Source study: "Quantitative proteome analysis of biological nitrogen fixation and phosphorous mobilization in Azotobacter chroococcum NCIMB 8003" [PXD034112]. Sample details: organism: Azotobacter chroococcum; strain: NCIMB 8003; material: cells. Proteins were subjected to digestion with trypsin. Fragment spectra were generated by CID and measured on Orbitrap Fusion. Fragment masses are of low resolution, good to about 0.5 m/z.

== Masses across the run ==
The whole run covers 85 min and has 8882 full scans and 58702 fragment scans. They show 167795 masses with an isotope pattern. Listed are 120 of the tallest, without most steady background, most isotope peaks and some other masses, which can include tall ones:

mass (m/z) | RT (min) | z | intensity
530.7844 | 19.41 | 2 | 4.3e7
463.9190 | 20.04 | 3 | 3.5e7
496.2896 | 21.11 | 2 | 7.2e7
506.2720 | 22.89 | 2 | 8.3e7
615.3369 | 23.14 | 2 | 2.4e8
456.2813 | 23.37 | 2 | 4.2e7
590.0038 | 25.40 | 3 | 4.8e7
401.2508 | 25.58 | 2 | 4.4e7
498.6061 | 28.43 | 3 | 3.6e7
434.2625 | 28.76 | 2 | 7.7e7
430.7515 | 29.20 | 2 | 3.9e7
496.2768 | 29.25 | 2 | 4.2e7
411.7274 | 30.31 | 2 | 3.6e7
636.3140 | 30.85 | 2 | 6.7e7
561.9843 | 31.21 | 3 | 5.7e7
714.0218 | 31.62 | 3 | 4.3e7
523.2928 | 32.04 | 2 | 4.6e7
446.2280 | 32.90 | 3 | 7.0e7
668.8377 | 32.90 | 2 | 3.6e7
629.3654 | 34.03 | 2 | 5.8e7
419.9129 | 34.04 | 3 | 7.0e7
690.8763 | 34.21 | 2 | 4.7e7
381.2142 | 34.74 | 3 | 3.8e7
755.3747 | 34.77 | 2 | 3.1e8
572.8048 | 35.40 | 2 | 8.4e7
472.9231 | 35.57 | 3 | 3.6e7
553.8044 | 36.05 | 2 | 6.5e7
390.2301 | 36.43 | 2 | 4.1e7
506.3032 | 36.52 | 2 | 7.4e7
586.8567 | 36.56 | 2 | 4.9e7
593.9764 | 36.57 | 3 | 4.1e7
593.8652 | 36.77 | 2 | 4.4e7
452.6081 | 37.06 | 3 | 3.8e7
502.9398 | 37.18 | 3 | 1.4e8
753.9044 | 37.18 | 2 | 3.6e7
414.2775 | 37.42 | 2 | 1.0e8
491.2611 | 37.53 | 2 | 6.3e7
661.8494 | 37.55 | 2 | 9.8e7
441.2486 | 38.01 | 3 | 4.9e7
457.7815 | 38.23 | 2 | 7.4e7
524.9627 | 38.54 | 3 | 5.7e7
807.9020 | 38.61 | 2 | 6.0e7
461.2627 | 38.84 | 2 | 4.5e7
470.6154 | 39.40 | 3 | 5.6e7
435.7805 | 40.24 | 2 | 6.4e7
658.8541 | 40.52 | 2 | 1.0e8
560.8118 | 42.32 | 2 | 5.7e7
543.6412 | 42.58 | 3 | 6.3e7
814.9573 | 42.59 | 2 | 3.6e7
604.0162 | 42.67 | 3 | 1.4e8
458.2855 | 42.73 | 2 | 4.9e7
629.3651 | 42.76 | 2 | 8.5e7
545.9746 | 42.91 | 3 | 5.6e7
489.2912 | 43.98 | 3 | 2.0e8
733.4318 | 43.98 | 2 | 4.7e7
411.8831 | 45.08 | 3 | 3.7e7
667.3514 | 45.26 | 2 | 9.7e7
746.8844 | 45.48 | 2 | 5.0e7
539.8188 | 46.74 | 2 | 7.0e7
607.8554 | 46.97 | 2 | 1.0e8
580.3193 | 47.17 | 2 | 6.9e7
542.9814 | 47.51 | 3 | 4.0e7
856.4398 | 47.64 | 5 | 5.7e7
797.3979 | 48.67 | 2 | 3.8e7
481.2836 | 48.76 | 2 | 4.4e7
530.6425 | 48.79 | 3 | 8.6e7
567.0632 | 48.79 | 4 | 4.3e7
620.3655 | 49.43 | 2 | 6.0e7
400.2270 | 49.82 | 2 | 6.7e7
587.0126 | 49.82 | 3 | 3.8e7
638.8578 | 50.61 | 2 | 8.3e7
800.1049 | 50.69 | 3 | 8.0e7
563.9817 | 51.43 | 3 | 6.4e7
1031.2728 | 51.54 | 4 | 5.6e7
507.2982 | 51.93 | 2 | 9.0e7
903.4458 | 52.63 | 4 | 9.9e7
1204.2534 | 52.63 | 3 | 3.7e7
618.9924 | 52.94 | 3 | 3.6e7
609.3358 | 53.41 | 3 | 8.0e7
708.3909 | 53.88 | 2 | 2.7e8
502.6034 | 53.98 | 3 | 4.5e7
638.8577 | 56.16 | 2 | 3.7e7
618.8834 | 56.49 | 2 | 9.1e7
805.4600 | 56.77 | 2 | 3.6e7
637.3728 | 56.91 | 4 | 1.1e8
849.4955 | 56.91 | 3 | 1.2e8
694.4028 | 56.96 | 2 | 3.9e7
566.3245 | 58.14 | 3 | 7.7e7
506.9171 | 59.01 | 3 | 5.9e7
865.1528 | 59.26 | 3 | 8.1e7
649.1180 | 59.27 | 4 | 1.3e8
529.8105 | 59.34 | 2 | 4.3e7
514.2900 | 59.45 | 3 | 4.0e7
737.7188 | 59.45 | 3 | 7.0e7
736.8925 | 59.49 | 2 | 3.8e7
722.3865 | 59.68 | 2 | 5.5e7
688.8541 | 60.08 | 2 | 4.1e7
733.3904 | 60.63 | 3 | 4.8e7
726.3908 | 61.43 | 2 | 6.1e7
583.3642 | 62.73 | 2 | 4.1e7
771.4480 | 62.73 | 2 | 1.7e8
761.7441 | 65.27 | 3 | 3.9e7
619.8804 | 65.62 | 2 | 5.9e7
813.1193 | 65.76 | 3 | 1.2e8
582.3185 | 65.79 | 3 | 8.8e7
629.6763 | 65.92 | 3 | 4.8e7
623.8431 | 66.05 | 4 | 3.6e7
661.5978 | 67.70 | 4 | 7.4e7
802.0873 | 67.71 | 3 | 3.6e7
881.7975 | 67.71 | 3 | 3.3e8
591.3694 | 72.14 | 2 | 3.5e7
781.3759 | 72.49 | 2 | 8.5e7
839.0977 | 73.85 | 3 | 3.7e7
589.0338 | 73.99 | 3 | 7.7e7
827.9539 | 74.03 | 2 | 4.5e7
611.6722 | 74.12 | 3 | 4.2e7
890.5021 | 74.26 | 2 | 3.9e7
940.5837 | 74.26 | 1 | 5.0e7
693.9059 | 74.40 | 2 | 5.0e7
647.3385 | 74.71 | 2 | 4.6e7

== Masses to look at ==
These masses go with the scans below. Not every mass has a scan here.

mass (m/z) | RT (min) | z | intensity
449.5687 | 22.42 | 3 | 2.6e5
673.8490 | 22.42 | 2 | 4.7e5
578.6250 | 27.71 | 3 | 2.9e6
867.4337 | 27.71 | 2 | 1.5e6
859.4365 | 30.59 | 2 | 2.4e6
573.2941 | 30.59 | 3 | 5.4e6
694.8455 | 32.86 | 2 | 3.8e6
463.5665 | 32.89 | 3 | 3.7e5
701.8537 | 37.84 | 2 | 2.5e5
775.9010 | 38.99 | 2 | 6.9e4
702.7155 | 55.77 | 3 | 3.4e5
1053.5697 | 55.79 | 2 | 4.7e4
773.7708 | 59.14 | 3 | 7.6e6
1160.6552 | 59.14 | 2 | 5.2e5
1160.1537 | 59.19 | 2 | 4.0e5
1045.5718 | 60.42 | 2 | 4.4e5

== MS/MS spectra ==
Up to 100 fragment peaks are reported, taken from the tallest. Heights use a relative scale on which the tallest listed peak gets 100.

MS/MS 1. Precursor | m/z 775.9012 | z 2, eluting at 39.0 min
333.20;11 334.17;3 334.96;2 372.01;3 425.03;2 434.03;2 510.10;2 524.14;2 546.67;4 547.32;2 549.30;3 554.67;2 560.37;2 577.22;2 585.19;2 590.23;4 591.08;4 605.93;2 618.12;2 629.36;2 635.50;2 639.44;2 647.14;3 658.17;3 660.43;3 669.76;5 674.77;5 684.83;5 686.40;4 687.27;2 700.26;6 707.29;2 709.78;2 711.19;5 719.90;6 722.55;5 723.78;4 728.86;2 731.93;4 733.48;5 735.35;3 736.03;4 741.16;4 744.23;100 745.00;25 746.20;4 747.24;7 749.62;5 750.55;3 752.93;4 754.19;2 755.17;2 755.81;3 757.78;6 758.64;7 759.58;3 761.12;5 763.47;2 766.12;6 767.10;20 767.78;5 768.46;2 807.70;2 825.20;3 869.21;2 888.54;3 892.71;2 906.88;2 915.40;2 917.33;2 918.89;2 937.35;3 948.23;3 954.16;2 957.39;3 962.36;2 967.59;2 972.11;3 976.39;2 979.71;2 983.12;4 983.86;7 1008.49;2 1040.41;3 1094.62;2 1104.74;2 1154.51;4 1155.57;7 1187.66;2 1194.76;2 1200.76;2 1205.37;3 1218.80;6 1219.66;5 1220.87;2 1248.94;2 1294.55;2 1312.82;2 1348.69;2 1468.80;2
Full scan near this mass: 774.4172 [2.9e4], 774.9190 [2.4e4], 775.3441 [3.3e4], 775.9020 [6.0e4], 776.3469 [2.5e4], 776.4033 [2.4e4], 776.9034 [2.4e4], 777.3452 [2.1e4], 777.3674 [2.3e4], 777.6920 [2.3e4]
Peptide call: none found

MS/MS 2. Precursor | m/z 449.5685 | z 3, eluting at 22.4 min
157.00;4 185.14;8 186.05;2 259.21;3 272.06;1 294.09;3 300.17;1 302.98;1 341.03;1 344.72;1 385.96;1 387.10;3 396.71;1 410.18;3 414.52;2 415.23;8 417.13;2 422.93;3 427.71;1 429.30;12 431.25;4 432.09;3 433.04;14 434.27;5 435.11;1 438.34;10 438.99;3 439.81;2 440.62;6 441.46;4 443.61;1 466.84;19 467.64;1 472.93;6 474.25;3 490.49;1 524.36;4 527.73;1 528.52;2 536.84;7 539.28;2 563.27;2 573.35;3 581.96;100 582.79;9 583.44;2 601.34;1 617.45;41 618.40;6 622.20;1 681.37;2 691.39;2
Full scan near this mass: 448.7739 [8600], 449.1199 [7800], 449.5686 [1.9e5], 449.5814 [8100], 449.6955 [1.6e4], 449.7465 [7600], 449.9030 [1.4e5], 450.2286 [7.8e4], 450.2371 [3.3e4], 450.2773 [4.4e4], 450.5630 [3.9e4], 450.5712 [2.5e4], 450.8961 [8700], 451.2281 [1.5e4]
Peptide call: LADDIKQC[+57.0215]QQK (99%)
Matched peaks:
| m/z | ion |
|---|---|
| 410.18 | y6^2 |
| 466.84 | y7^2 +I |
| 524.36 | y8^2 +D |
| 581.96 | y9^2 +D |
| 617.45 | y10^2 +A |
| 185.14 | b2 +LA |
| 415.23 | b4 +DD |
| 472.93 | b8^2 |
| 536.84 | b9^2 +Q |

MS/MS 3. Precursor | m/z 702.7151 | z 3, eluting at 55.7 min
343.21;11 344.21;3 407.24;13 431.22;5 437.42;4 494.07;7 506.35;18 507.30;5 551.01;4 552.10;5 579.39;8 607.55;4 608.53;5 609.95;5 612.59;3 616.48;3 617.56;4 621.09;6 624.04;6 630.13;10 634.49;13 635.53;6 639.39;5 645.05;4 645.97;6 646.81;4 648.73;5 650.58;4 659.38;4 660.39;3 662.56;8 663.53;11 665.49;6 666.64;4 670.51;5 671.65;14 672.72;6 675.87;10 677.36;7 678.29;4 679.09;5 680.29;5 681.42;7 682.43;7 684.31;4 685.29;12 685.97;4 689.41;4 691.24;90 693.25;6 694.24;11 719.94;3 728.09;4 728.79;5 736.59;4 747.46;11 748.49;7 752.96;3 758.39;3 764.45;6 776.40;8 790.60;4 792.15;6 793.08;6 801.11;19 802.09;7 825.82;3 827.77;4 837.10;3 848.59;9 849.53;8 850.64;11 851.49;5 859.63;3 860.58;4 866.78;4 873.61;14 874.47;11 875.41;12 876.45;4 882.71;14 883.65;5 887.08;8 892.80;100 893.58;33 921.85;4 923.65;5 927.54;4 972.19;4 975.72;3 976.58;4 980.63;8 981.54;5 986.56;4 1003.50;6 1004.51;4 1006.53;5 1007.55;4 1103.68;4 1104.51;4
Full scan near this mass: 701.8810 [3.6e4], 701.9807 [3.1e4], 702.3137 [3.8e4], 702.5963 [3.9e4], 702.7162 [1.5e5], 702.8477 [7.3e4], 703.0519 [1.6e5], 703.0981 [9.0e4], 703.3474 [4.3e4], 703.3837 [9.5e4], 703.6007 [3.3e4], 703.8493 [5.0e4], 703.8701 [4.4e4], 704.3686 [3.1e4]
Peptide call: RNM[+15.9949]IQVDLNGTTLQYPVK (99%)
Matched peaks:
| m/z | ion |
|---|---|
| 343.21 | y3 +PVK |
| 506.35 | y4 +Y |
| 634.49 | y5 +Q |
| 747.46 | y6 +L |
| 848.59 | y7 +T |
| 1006.53 | y9 +GT |
| 659.38 | b5 |
| 758.39 | b6 +V |
| 986.56 | b8 +DL |
| 630.13 | b11^2 +NGT |
| 801.11 | b14^2 +TLQ |
| 882.71 | b15^2 +Y |
| 980.63 | b17^2 +PV |
| 671.65 | b12-18^2 |
| 873.61 | b7 or b15-18^2 |
| 507.30 | y4 isotope |
| 635.53 | y5 isotope |
| 748.49 | y6 isotope |
| 1007.55 | y9 isotope |

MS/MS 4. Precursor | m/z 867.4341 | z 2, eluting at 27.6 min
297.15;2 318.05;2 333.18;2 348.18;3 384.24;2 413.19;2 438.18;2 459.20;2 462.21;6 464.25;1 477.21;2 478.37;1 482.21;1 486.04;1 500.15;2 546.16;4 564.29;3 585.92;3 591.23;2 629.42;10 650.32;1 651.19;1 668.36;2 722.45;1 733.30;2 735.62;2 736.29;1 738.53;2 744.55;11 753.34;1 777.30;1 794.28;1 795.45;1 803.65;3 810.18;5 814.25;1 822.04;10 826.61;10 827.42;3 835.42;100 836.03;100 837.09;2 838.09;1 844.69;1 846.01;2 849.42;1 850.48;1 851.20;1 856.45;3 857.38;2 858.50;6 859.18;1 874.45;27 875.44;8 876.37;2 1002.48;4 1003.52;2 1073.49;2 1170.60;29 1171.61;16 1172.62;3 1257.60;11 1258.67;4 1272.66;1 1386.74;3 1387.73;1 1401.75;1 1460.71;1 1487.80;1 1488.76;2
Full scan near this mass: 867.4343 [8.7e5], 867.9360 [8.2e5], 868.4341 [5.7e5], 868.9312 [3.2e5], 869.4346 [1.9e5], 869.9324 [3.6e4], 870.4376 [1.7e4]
Peptide call: M[+15.9949]VTESPAKPSVEEASR (99%)
Matched peaks:
| m/z | ion |
|---|---|
| 333.18 | y3 +ASR |
| 462.21 | y4 +E |
| 591.23 | y5 +E |
| 874.45 | y8 +PSV |
| 1002.48 | y9 +K |
| 1073.49 | y10 +A |
| 1170.60 | y11 +P |
| 585.92 | y11^2 |
| 1257.60 | y12 +S |
| 629.42 | y12^2 |
| 1386.74 | y13 +E |
| 744.55 | y14^2 +T |
| 348.18 | b3 +M[+15.9949]VT |
| 477.21 | b4 +E |
| 564.29 | b5 +S |
| 1272.66 | b12 |
| 856.45 | y8-18 |
| 546.16 | b5-18 |
| 858.50 | parent-18^2 |
| 875.44 | y8 isotope |
| 1003.52 | y9 isotope |
| 1171.61 | y11 isotope |
| 1258.67 | y12 isotope |
| 1387.73 | y13 isotope |

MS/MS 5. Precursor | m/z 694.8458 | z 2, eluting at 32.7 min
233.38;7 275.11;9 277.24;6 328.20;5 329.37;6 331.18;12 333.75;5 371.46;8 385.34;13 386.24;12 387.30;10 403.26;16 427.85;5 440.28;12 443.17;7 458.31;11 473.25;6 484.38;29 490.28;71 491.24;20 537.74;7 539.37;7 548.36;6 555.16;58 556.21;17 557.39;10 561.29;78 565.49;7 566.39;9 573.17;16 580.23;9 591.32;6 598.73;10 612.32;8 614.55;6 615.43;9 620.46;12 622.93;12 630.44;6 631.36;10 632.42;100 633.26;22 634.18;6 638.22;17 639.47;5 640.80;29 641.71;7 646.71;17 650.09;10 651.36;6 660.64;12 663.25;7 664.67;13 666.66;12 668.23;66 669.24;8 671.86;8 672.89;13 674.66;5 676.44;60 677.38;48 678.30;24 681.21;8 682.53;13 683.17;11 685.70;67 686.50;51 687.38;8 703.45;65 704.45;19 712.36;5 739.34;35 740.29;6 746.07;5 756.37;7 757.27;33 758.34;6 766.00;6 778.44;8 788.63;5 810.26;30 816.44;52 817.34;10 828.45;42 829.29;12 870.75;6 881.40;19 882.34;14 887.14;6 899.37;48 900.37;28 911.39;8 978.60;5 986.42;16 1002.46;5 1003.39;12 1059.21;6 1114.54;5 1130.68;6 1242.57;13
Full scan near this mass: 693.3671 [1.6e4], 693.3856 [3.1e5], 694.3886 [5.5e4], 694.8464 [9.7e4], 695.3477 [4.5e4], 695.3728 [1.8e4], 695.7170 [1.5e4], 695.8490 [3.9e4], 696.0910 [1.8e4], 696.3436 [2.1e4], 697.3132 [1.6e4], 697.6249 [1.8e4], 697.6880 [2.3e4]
Peptide call: EEQDALAAASQQK (99%)
Matched peaks:
| m/z | ion |
|---|---|
| 275.11 | y2 +QK |
| 403.26 | y3 +Q |
| 490.28 | y4 +S |
| 561.29 | y5 +A |
| 632.42 | y6 +A |
| 703.45 | y7 +A |
| 816.44 | y8 +L |
| 1002.46 | y10 +DA |
| 1130.68 | y11 +Q |
| 630.44 | y12^2 +E |
| 573.17 | b5 |
| 757.27 | b7 +LA |
| 828.45 | b8 +A |
| 899.37 | b9 +A |
| 986.42 | b10 +S |
| 1114.54 | b11 +Q |
| 1242.57 | b12 +Q |
| 385.34 | y3-18 |
| 473.25 | y4-17 |
| 615.43 | y6-17 |
| 555.16 | b5-18 |
| 668.23 | b6-18 |
| 739.34 | b7-18 |
| 881.40 | b9-18 |
| 685.70 | parent-18^2 |
| 491.24 | y4 isotope |
| 633.26 | y6 isotope |
| 704.45 | y7 isotope |
| 758.34 | b7 isotope |
| 817.34 | y8 isotope |
| 829.29 | b8 isotope |
| 900.37 | b9 isotope |

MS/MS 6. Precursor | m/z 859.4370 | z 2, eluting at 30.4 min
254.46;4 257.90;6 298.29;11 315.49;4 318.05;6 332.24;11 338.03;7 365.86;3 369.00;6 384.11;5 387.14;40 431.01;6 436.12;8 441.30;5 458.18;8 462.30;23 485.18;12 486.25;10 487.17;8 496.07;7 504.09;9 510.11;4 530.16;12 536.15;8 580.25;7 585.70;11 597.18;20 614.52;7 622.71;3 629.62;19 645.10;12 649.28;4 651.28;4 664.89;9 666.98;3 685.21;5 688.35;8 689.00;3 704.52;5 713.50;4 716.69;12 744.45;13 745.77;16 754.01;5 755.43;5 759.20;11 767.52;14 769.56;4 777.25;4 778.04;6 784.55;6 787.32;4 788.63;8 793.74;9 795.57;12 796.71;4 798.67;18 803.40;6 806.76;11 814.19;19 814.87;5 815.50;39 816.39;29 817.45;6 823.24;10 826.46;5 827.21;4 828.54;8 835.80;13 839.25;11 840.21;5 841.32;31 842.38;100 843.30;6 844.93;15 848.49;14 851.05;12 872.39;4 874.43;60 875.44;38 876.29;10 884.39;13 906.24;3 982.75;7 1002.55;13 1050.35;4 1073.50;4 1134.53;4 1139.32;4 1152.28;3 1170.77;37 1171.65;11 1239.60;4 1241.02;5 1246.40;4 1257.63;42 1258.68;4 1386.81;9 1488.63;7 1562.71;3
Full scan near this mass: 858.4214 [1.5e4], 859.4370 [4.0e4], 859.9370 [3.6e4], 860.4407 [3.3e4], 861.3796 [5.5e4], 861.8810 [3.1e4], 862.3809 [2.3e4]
Compared with scan 4, this peptide measures about 15.99 Da lighter. Shared peaks include that scan's y4, y8, y9, y11, y12, y12^2, y13 and y14^2. Shifted by that mass: scan 4's b3 to 332.24.
Peptide call: MVTESPAKPSVEEASR (99%)
Matched peaks:
| m/z | ion |
|---|---|
| 462.30 | y4 |
| 874.43 | y8 |
| 1002.55 | y9 +K |
| 1170.77 | y11 +PA |
| 1257.63 | y12 +S |
| 629.62 | y12^2 |
| 1386.81 | y13 +E |
| 744.45 | y14^2 +T |
| 332.24 | b3 +MVT |
| 530.16 | b5-18 |
| 826.46 | b8-18 |
| 688.35 | a7 |
| 875.44 | y8 isotope |
| 1171.65 | y11 isotope |
| 1258.68 | y12 isotope |

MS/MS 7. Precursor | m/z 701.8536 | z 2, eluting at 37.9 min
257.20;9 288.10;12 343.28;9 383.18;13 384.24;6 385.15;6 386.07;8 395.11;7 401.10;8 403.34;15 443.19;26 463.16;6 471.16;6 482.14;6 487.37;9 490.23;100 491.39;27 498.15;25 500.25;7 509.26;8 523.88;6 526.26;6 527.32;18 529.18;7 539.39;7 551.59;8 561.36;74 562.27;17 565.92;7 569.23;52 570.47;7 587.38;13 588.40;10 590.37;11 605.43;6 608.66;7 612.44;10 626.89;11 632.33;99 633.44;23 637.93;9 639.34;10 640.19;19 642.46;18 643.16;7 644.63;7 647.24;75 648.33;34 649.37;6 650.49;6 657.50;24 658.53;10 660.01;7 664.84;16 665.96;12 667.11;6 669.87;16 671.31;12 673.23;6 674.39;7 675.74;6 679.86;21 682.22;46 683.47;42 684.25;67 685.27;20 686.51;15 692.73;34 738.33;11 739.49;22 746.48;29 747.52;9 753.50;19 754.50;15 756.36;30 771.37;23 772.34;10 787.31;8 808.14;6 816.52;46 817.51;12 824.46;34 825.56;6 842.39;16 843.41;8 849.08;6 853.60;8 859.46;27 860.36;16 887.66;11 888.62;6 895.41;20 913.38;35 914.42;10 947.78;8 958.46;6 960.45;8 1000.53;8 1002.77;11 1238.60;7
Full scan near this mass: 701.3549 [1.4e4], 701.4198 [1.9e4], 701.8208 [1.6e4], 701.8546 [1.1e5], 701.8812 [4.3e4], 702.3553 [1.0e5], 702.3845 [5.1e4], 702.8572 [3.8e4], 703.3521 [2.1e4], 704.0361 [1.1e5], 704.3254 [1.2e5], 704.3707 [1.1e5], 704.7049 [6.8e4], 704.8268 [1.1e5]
Peptide call: E[+14.0157]EQDALAAASQQK (45%) / EE[+14.0157]QDALAAASQQK (45%)
Too few site-determining ions to place the modification firmly.
Matched peaks (best match):
| m/z | ion |
|---|---|
| 403.34 | y3 +QQK |
| 490.23 | y4 +S |
| 561.36 | y5 +A |
| 632.33 | y6 +A |
| 816.52 | y8 +LA |
| 565.92 | y11^2 +QDA |
| 401.10 | b3 +E[+14.0157]EQ |
| 587.38 | b5 +DA |
| 771.37 | b7 +LA |
| 842.39 | b8 +A |
| 913.38 | b9 +A |
| 1000.53 | b10 +S |
| 257.20 | y2-18 |
| 383.18 | b3-18 |
| 498.15 | b4-18 |
| 569.23 | b5-18 |
| 682.22 | b6-18 |
| 824.46 | b8-18 |
| 895.41 | b9-18 |
| 1238.60 | b12-18 |
| 692.73 | parent-18^2 |
| 491.39 | y4 isotope |
| 562.27 | y5 isotope |
| 633.44 | y6 isotope |
| 772.34 | b7 isotope |
| 817.51 | y8 isotope |
| 825.56 | b8-18 isotope |
| 843.41 | b8 isotope |
| 914.42 | b9 isotope |

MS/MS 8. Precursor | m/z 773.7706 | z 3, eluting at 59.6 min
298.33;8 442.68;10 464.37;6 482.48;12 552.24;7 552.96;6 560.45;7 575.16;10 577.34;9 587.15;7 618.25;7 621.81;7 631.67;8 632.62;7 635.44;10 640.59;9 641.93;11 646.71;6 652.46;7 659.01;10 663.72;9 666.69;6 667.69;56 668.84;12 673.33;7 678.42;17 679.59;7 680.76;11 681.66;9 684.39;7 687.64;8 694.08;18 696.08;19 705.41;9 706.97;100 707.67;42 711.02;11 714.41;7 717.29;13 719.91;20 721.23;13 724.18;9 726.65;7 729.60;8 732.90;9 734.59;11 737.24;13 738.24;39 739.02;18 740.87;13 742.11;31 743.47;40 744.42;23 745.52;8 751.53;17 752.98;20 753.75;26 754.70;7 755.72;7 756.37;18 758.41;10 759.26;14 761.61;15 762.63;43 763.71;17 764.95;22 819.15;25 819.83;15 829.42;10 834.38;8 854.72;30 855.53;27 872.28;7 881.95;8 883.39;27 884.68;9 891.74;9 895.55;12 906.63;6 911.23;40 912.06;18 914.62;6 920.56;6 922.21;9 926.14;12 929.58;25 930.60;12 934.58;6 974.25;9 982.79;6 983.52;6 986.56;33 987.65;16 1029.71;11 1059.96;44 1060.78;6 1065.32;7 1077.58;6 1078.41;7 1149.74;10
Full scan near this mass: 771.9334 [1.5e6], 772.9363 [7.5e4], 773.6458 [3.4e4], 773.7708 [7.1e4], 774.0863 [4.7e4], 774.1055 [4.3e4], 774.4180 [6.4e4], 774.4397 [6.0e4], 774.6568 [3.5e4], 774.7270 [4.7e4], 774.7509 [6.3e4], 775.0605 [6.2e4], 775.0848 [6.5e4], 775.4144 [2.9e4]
Peptide call: AVEAPLRQIVANAGGEPSVVVDK (99%)
Matched peaks:
| m/z | ion |
|---|---|
| 743.47 | y7 |
| 929.58 | y9 +GE |
| 986.56 | y10 +G |
| 621.81 | y13^2 +ANA |
| 1077.58 | b10 |
| 575.16 | b11^2 +A |
| 667.69 | b13^2 +NA |
| 696.08 | b14^2 +G |
| 1029.71 | b21^2 |
| 744.42 | y7 isotope |
| 987.65 | y10 isotope |

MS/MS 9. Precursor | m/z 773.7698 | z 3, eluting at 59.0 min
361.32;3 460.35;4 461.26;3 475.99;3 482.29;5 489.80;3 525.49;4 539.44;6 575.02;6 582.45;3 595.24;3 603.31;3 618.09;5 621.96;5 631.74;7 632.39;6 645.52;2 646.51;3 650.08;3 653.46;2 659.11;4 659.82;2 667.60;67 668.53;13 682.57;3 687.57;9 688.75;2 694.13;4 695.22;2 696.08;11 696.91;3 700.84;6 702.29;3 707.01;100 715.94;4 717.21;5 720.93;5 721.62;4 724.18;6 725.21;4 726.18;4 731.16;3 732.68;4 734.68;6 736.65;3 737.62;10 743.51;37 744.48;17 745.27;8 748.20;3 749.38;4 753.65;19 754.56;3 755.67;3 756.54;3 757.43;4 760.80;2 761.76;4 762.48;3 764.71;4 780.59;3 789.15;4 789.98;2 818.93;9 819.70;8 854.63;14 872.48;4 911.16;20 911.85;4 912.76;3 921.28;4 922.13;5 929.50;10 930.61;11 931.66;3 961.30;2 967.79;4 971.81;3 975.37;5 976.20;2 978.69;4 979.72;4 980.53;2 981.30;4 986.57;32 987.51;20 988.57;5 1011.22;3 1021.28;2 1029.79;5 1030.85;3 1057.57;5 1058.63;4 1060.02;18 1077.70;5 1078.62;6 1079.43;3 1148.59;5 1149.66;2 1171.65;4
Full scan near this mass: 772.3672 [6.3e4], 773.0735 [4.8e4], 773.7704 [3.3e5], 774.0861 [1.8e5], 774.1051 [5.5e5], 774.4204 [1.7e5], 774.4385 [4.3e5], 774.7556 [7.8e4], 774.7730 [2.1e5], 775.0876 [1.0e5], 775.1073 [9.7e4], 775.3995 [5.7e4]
The same precursor as scan 8. The peaks in common include that scan's b10, b13^2, b14^2, y7, y9 and y10.
Peptide call: AVEAPLRQIVANAGGEPSVVVDK (99%)
Matched peaks:
| m/z | ion |
|---|---|
| 361.32 | y3 +VDK |
| 460.35 | y4 +V |
| 646.51 | y6 +SV |
| 743.51 | y7 +P |
| 929.50 | y9 +GE |
| 986.57 | y10 +G |
| 1057.57 | y11 +A |
| 1171.65 | y12 +N |
| 737.62 | b7 |
| 978.69 | b9 +QI |
| 1077.70 | b10 +V |
| 667.60 | b13^2 +ANA |
| 696.08 | b14^2 +G |
| 930.61 | b19^2 |
| 854.63 | y8-18 |
| 744.48 | y7 isotope |
| 987.51 | y10 isotope |
| 1058.63 | y11 isotope |

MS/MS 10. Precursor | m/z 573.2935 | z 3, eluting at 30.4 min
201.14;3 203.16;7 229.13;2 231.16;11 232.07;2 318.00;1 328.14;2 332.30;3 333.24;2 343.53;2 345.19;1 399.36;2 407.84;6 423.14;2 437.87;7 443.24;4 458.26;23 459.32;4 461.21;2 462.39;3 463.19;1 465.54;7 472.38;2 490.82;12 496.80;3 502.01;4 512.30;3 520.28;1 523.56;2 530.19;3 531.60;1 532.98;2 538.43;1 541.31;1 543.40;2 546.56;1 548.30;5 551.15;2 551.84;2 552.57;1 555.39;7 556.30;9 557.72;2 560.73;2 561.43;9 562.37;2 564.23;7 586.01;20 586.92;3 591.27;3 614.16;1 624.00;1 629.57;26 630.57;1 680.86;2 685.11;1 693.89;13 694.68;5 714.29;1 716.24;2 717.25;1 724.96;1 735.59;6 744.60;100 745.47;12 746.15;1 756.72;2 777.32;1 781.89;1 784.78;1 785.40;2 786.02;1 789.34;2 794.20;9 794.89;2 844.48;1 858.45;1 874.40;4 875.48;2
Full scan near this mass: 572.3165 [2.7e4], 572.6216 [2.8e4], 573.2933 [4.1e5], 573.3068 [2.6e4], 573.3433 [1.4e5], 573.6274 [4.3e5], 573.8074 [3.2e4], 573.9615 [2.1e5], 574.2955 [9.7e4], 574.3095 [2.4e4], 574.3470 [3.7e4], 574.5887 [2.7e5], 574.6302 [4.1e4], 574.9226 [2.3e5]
The same neutral mass as scan 6, at another charge and at about the same time. Shared peaks include that scan's b3, y8, y12^2 and y14^2.
Peptide call: MVTESPAKPSVEEASR (99%)
Matched peaks:
| m/z | ion |
|---|---|
| 591.27 | y5 |
| 874.40 | y8 +PSV |
| 437.87 | y8^2 |
| 502.01 | y9^2 +K |
| 586.01 | y11^2 +PA |
| 629.57 | y12^2 +S |
| 744.60 | y14^2 +TE |
| 794.20 | y15^2 +V |
| 231.16 | b2 +MV |
| 332.30 | b3 +T |
| 461.21 | b4 +E |
| 548.30 | b5 +S |
| 490.82 | y14-18^3 |
| 443.24 | b4-18 |
| 203.16 | a2 |
| 875.48 | y8 isotope |

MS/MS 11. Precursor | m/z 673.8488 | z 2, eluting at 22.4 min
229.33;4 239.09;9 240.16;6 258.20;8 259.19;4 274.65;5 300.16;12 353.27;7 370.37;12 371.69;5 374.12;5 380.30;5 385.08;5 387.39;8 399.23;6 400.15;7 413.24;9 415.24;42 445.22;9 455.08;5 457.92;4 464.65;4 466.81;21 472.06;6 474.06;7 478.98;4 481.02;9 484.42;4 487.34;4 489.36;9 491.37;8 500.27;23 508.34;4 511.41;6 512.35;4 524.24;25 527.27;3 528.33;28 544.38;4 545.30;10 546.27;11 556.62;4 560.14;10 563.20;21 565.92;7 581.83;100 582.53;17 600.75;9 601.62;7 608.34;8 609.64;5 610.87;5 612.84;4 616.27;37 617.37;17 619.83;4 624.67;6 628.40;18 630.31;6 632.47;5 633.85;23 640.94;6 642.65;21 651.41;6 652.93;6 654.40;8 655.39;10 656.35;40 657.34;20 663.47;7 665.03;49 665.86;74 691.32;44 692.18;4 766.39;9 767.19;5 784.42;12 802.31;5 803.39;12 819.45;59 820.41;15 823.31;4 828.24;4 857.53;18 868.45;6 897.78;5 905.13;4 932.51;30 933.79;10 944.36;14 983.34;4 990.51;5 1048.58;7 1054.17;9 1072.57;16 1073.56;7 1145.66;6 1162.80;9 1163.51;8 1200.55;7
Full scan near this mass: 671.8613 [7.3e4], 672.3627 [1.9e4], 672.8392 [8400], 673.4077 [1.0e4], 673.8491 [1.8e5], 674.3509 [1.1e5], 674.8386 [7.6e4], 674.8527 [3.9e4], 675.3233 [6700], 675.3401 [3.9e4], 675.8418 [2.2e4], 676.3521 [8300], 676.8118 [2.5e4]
The same neutral mass as scan 2, at another charge and at about the same time. Shared peaks include that scan's b4, y7^2, y8^2 and y9^2.
Peptide call: LADDIKQC[+57.0215]QQK (99%)
Matched peaks:
| m/z | ion |
|---|---|
| 563.20 | y4 |
| 691.32 | y5 +Q |
| 819.45 | y6 +K |
| 932.51 | y7 +I |
| 466.81 | y7^2 |
| 524.24 | y8^2 +D |
| 581.83 | y9^2 +D |
| 300.16 | b3 +LAD |
| 415.24 | b4 +D |
| 528.33 | b5 +I |
| 656.35 | b6 +K |
| 784.42 | b7 +Q |
| 944.36 | b8 +C[+57.0215] |
| 1072.57 | b9 +Q |
| 1200.55 | b10 +Q |
| 600.75 | b10^2 |
| 258.20 | y2-17 |
| 545.30 | y4-18 |
| 546.27 | y4-17 |
| 766.39 | b7-18 |
| 500.27 | a5 |
| 628.40 | a6 |
| 665.03 | parent-18^2 |
| 657.34 | b6 isotope |
| 692.18 | y5 isotope |
| 820.41 | y6 isotope |
| 1073.56 | b9 isotope |

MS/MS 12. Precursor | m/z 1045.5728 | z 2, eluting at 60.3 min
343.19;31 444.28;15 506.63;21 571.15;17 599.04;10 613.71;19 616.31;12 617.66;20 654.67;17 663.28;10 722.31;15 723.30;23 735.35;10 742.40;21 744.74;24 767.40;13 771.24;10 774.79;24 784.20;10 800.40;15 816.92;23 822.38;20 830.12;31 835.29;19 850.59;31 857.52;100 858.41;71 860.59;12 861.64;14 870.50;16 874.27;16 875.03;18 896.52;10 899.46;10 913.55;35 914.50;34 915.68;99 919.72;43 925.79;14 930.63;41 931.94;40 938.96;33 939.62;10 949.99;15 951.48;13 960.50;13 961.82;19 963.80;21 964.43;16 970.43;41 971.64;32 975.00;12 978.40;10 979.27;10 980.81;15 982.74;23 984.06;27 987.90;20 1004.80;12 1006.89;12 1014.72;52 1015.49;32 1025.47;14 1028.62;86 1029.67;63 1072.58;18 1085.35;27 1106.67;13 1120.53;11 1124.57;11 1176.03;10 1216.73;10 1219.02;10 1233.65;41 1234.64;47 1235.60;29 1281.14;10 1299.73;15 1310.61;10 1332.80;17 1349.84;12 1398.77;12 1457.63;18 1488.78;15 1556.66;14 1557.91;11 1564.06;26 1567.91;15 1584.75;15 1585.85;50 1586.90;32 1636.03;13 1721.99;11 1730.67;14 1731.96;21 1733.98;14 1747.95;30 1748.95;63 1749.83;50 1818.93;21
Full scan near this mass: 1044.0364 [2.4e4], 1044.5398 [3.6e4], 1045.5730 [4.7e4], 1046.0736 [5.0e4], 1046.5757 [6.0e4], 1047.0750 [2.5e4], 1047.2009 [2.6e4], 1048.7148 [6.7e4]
Compared with scan 3, this peptide measures about 15.99 Da lighter. Shared peaks include that scan's y3. Moved by the same mass: that scan's b6 to 742.40, b8 to 970.43.
Peptide call: RNMIQVDLNGTTLQYPVK (90%)
Matched peaks:
| m/z | ion |
|---|---|
| 343.19 | y3 +PVK |
| 1120.53 | y10 |
| 1233.65 | y11 +L |
| 742.40 | b6 |
| 857.52 | b7 +D |
| 970.43 | b8 +L |
| 1584.75 | b14 |
| 1747.95 | b15 +Y |
| 616.31 | y5-18 |
| 1124.57 | b10-17 |
| 858.41 | b7 isotope |

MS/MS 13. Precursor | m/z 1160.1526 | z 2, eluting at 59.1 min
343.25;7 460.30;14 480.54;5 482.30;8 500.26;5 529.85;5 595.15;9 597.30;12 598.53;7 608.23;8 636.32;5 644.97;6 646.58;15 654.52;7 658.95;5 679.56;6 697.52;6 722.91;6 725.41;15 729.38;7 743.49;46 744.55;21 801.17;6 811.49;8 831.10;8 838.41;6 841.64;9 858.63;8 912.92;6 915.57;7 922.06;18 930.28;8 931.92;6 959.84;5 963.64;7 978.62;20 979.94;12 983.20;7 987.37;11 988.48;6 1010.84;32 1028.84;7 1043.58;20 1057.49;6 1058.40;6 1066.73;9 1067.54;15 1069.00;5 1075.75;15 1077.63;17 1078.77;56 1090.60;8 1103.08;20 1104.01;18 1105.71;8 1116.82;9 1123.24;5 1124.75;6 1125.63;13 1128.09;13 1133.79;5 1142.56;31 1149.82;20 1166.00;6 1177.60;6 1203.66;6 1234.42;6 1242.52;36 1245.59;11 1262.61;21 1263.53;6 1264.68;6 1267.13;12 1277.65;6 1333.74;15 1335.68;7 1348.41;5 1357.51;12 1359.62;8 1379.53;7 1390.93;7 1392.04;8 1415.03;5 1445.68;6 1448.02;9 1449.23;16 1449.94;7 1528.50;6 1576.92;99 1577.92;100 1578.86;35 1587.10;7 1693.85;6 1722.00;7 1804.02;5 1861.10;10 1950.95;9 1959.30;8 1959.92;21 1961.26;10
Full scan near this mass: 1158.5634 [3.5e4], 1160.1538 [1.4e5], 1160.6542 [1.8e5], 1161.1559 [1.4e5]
Same neutral mass as scan 9, at another charge and at about the same time. Recurring here: that scan's b9, b10, y4, y6, y7 and y11.
Peptide call: AVEAPLRQIVANAGGEPSVVVDK (99%)
Matched peaks:
| m/z | ion |
|---|---|
| 460.30 | y4 |
| 646.58 | y6 +SV |
| 743.49 | y7 +P |
| 1057.49 | y11 |
| 1242.52 | y13 +AN |
| 1010.84 | y20^2 |
| 1124.75 | y22^2 +VE |
| 978.62 | b9 |
| 1077.63 | b10 +V |
| 1262.61 | b12 +AN |
| 1333.74 | b13 +A |
| 1390.93 | b14 +G |
| 1576.92 | b16 +GE |
| 725.41 | y7-18 |
| 1722.00 | y17-17 |
| 744.55 | y7 isotope |
| 1263.53 | b12 isotope |
| 1577.92 | b16 isotope |

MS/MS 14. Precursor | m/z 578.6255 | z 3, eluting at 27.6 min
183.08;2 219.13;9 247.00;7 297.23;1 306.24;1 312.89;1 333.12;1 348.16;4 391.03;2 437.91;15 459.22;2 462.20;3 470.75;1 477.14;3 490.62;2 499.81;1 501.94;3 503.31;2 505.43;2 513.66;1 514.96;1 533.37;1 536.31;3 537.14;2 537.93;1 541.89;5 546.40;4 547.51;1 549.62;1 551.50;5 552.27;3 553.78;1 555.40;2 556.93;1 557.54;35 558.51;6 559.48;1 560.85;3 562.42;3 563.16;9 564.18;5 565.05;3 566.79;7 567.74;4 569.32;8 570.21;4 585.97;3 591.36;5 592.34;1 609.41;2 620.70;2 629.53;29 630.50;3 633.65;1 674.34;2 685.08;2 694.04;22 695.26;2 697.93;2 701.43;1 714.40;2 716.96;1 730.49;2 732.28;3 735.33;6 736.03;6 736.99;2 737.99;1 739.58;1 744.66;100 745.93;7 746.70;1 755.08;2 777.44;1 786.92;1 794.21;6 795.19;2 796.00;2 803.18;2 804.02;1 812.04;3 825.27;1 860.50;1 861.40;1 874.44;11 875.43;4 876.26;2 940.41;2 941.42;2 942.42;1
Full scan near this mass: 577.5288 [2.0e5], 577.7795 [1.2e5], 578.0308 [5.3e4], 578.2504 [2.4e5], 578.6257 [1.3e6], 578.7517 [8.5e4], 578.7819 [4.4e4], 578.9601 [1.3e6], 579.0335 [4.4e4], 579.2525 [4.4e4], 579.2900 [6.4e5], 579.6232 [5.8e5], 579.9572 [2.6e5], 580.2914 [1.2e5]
The same neutral mass as scan 4, at another charge and at about the same time. Shared peaks include scan 4's b3, b4, y4, y5, y8, y11^2, y12^2 and y14^2.
Peptide call: M[+15.9949]VTESPAKPSVEEASR (99%)
Matched peaks:
| m/z | ion |
|---|---|
| 462.20 | y4 |
| 591.36 | y5 +E |
| 874.44 | y8 +PSV |
| 437.91 | y8^2 |
| 501.94 | y9^2 +K |
| 585.97 | y11^2 +PA |
| 629.53 | y12^2 +S |
| 694.04 | y13^2 +E |
| 744.66 | y14^2 +T |
| 247.00 | b2 +M[+15.9949]V |
| 348.16 | b3 +T |
| 477.14 | b4 +E |
| 732.28 | b7 +SPA |
| 714.40 | b7-18 |
| 563.16 | b11-18^2 |
| 219.13 | a2 |
| 592.34 | y5 isotope |
| 875.43 | y8 isotope |

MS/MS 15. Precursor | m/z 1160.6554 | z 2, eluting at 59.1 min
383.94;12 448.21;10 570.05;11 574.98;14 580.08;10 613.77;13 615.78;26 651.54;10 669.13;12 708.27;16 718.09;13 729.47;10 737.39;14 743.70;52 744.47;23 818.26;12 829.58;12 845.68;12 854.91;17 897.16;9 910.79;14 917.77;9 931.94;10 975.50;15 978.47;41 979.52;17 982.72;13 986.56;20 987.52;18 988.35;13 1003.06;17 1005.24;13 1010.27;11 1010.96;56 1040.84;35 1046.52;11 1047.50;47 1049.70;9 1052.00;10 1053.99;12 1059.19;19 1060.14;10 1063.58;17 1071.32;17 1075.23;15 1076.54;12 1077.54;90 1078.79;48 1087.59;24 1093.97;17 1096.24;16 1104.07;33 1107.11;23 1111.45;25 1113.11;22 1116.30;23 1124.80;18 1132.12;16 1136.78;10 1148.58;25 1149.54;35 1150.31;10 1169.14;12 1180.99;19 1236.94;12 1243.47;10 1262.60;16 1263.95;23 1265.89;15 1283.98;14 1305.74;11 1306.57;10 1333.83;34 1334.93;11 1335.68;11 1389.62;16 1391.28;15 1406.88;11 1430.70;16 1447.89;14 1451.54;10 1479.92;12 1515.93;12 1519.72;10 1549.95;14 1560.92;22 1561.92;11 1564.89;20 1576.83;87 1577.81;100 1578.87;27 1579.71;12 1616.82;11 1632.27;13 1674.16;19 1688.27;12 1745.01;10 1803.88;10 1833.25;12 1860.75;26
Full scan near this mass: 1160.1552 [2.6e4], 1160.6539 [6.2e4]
Peptide call: AVEAPLRQIVANAGGEPSVVVDK picked at isotope +1 (65%) / AVEAPLRQIVAN[+0.9840]AGGEPSVVVDK (30%)
Deamidation and a 13C precursor both add about 1 Da.
Matched peaks (best match):
| m/z | ion |
|---|---|
| 743.70 | y7 |
| 986.56 | y10 +GGE |
| 1010.96 | y20^2 |
| 1075.23 | y21^2 +E |
| 1124.80 | y22^2 +V |
| 737.39 | b7 |
| 978.47 | b9 +QI |
| 1077.54 | b10 +V |
| 1148.58 | b11 +A |
| 1262.60 | b12 +N |
| 1333.83 | b13 +A |
| 1447.89 | b15 +GG |
| 1576.83 | b16 +E |
| 1430.70 | b15-17 |
| 1049.70 | a10 |
| 979.52 | b9 isotope |
| 1334.93 | b13 isotope |
| 1577.81 | b16 isotope |

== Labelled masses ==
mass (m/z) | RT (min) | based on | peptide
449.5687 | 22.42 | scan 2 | LADDIKQC[+57.0215]QQK
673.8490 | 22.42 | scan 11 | LADDIKQC[+57.0215]QQK
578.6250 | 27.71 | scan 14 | M[+15.9949]VTESPAKPSVEEASR
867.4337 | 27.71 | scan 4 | M[+15.9949]VTESPAKPSVEEASR
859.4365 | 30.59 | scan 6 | MVTESPAKPSVEEASR
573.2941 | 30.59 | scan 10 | MVTESPAKPSVEEASR
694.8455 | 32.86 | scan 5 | EEQDALAAASQQK
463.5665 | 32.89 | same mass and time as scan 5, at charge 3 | EEQDALAAASQQK
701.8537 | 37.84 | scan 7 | E[+14.0157]EQDALAAASQQK (site uncertain)
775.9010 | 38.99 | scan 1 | not assigned
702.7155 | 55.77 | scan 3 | RNM[+15.9949]IQVDLNGTTLQYPVK
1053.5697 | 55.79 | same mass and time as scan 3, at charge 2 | RNM[+15.9949]IQVDLNGTTLQYPVK
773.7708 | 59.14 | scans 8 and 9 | AVEAPLRQIVANAGGEPSVVVDK
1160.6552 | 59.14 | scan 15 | AVEAPLRQIVANAGGEPSVVVDK picked at isotope +1 (uncertain)
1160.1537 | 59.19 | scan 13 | AVEAPLRQIVANAGGEPSVVVDK
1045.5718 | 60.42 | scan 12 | RNMIQVDLNGTTLQYPVK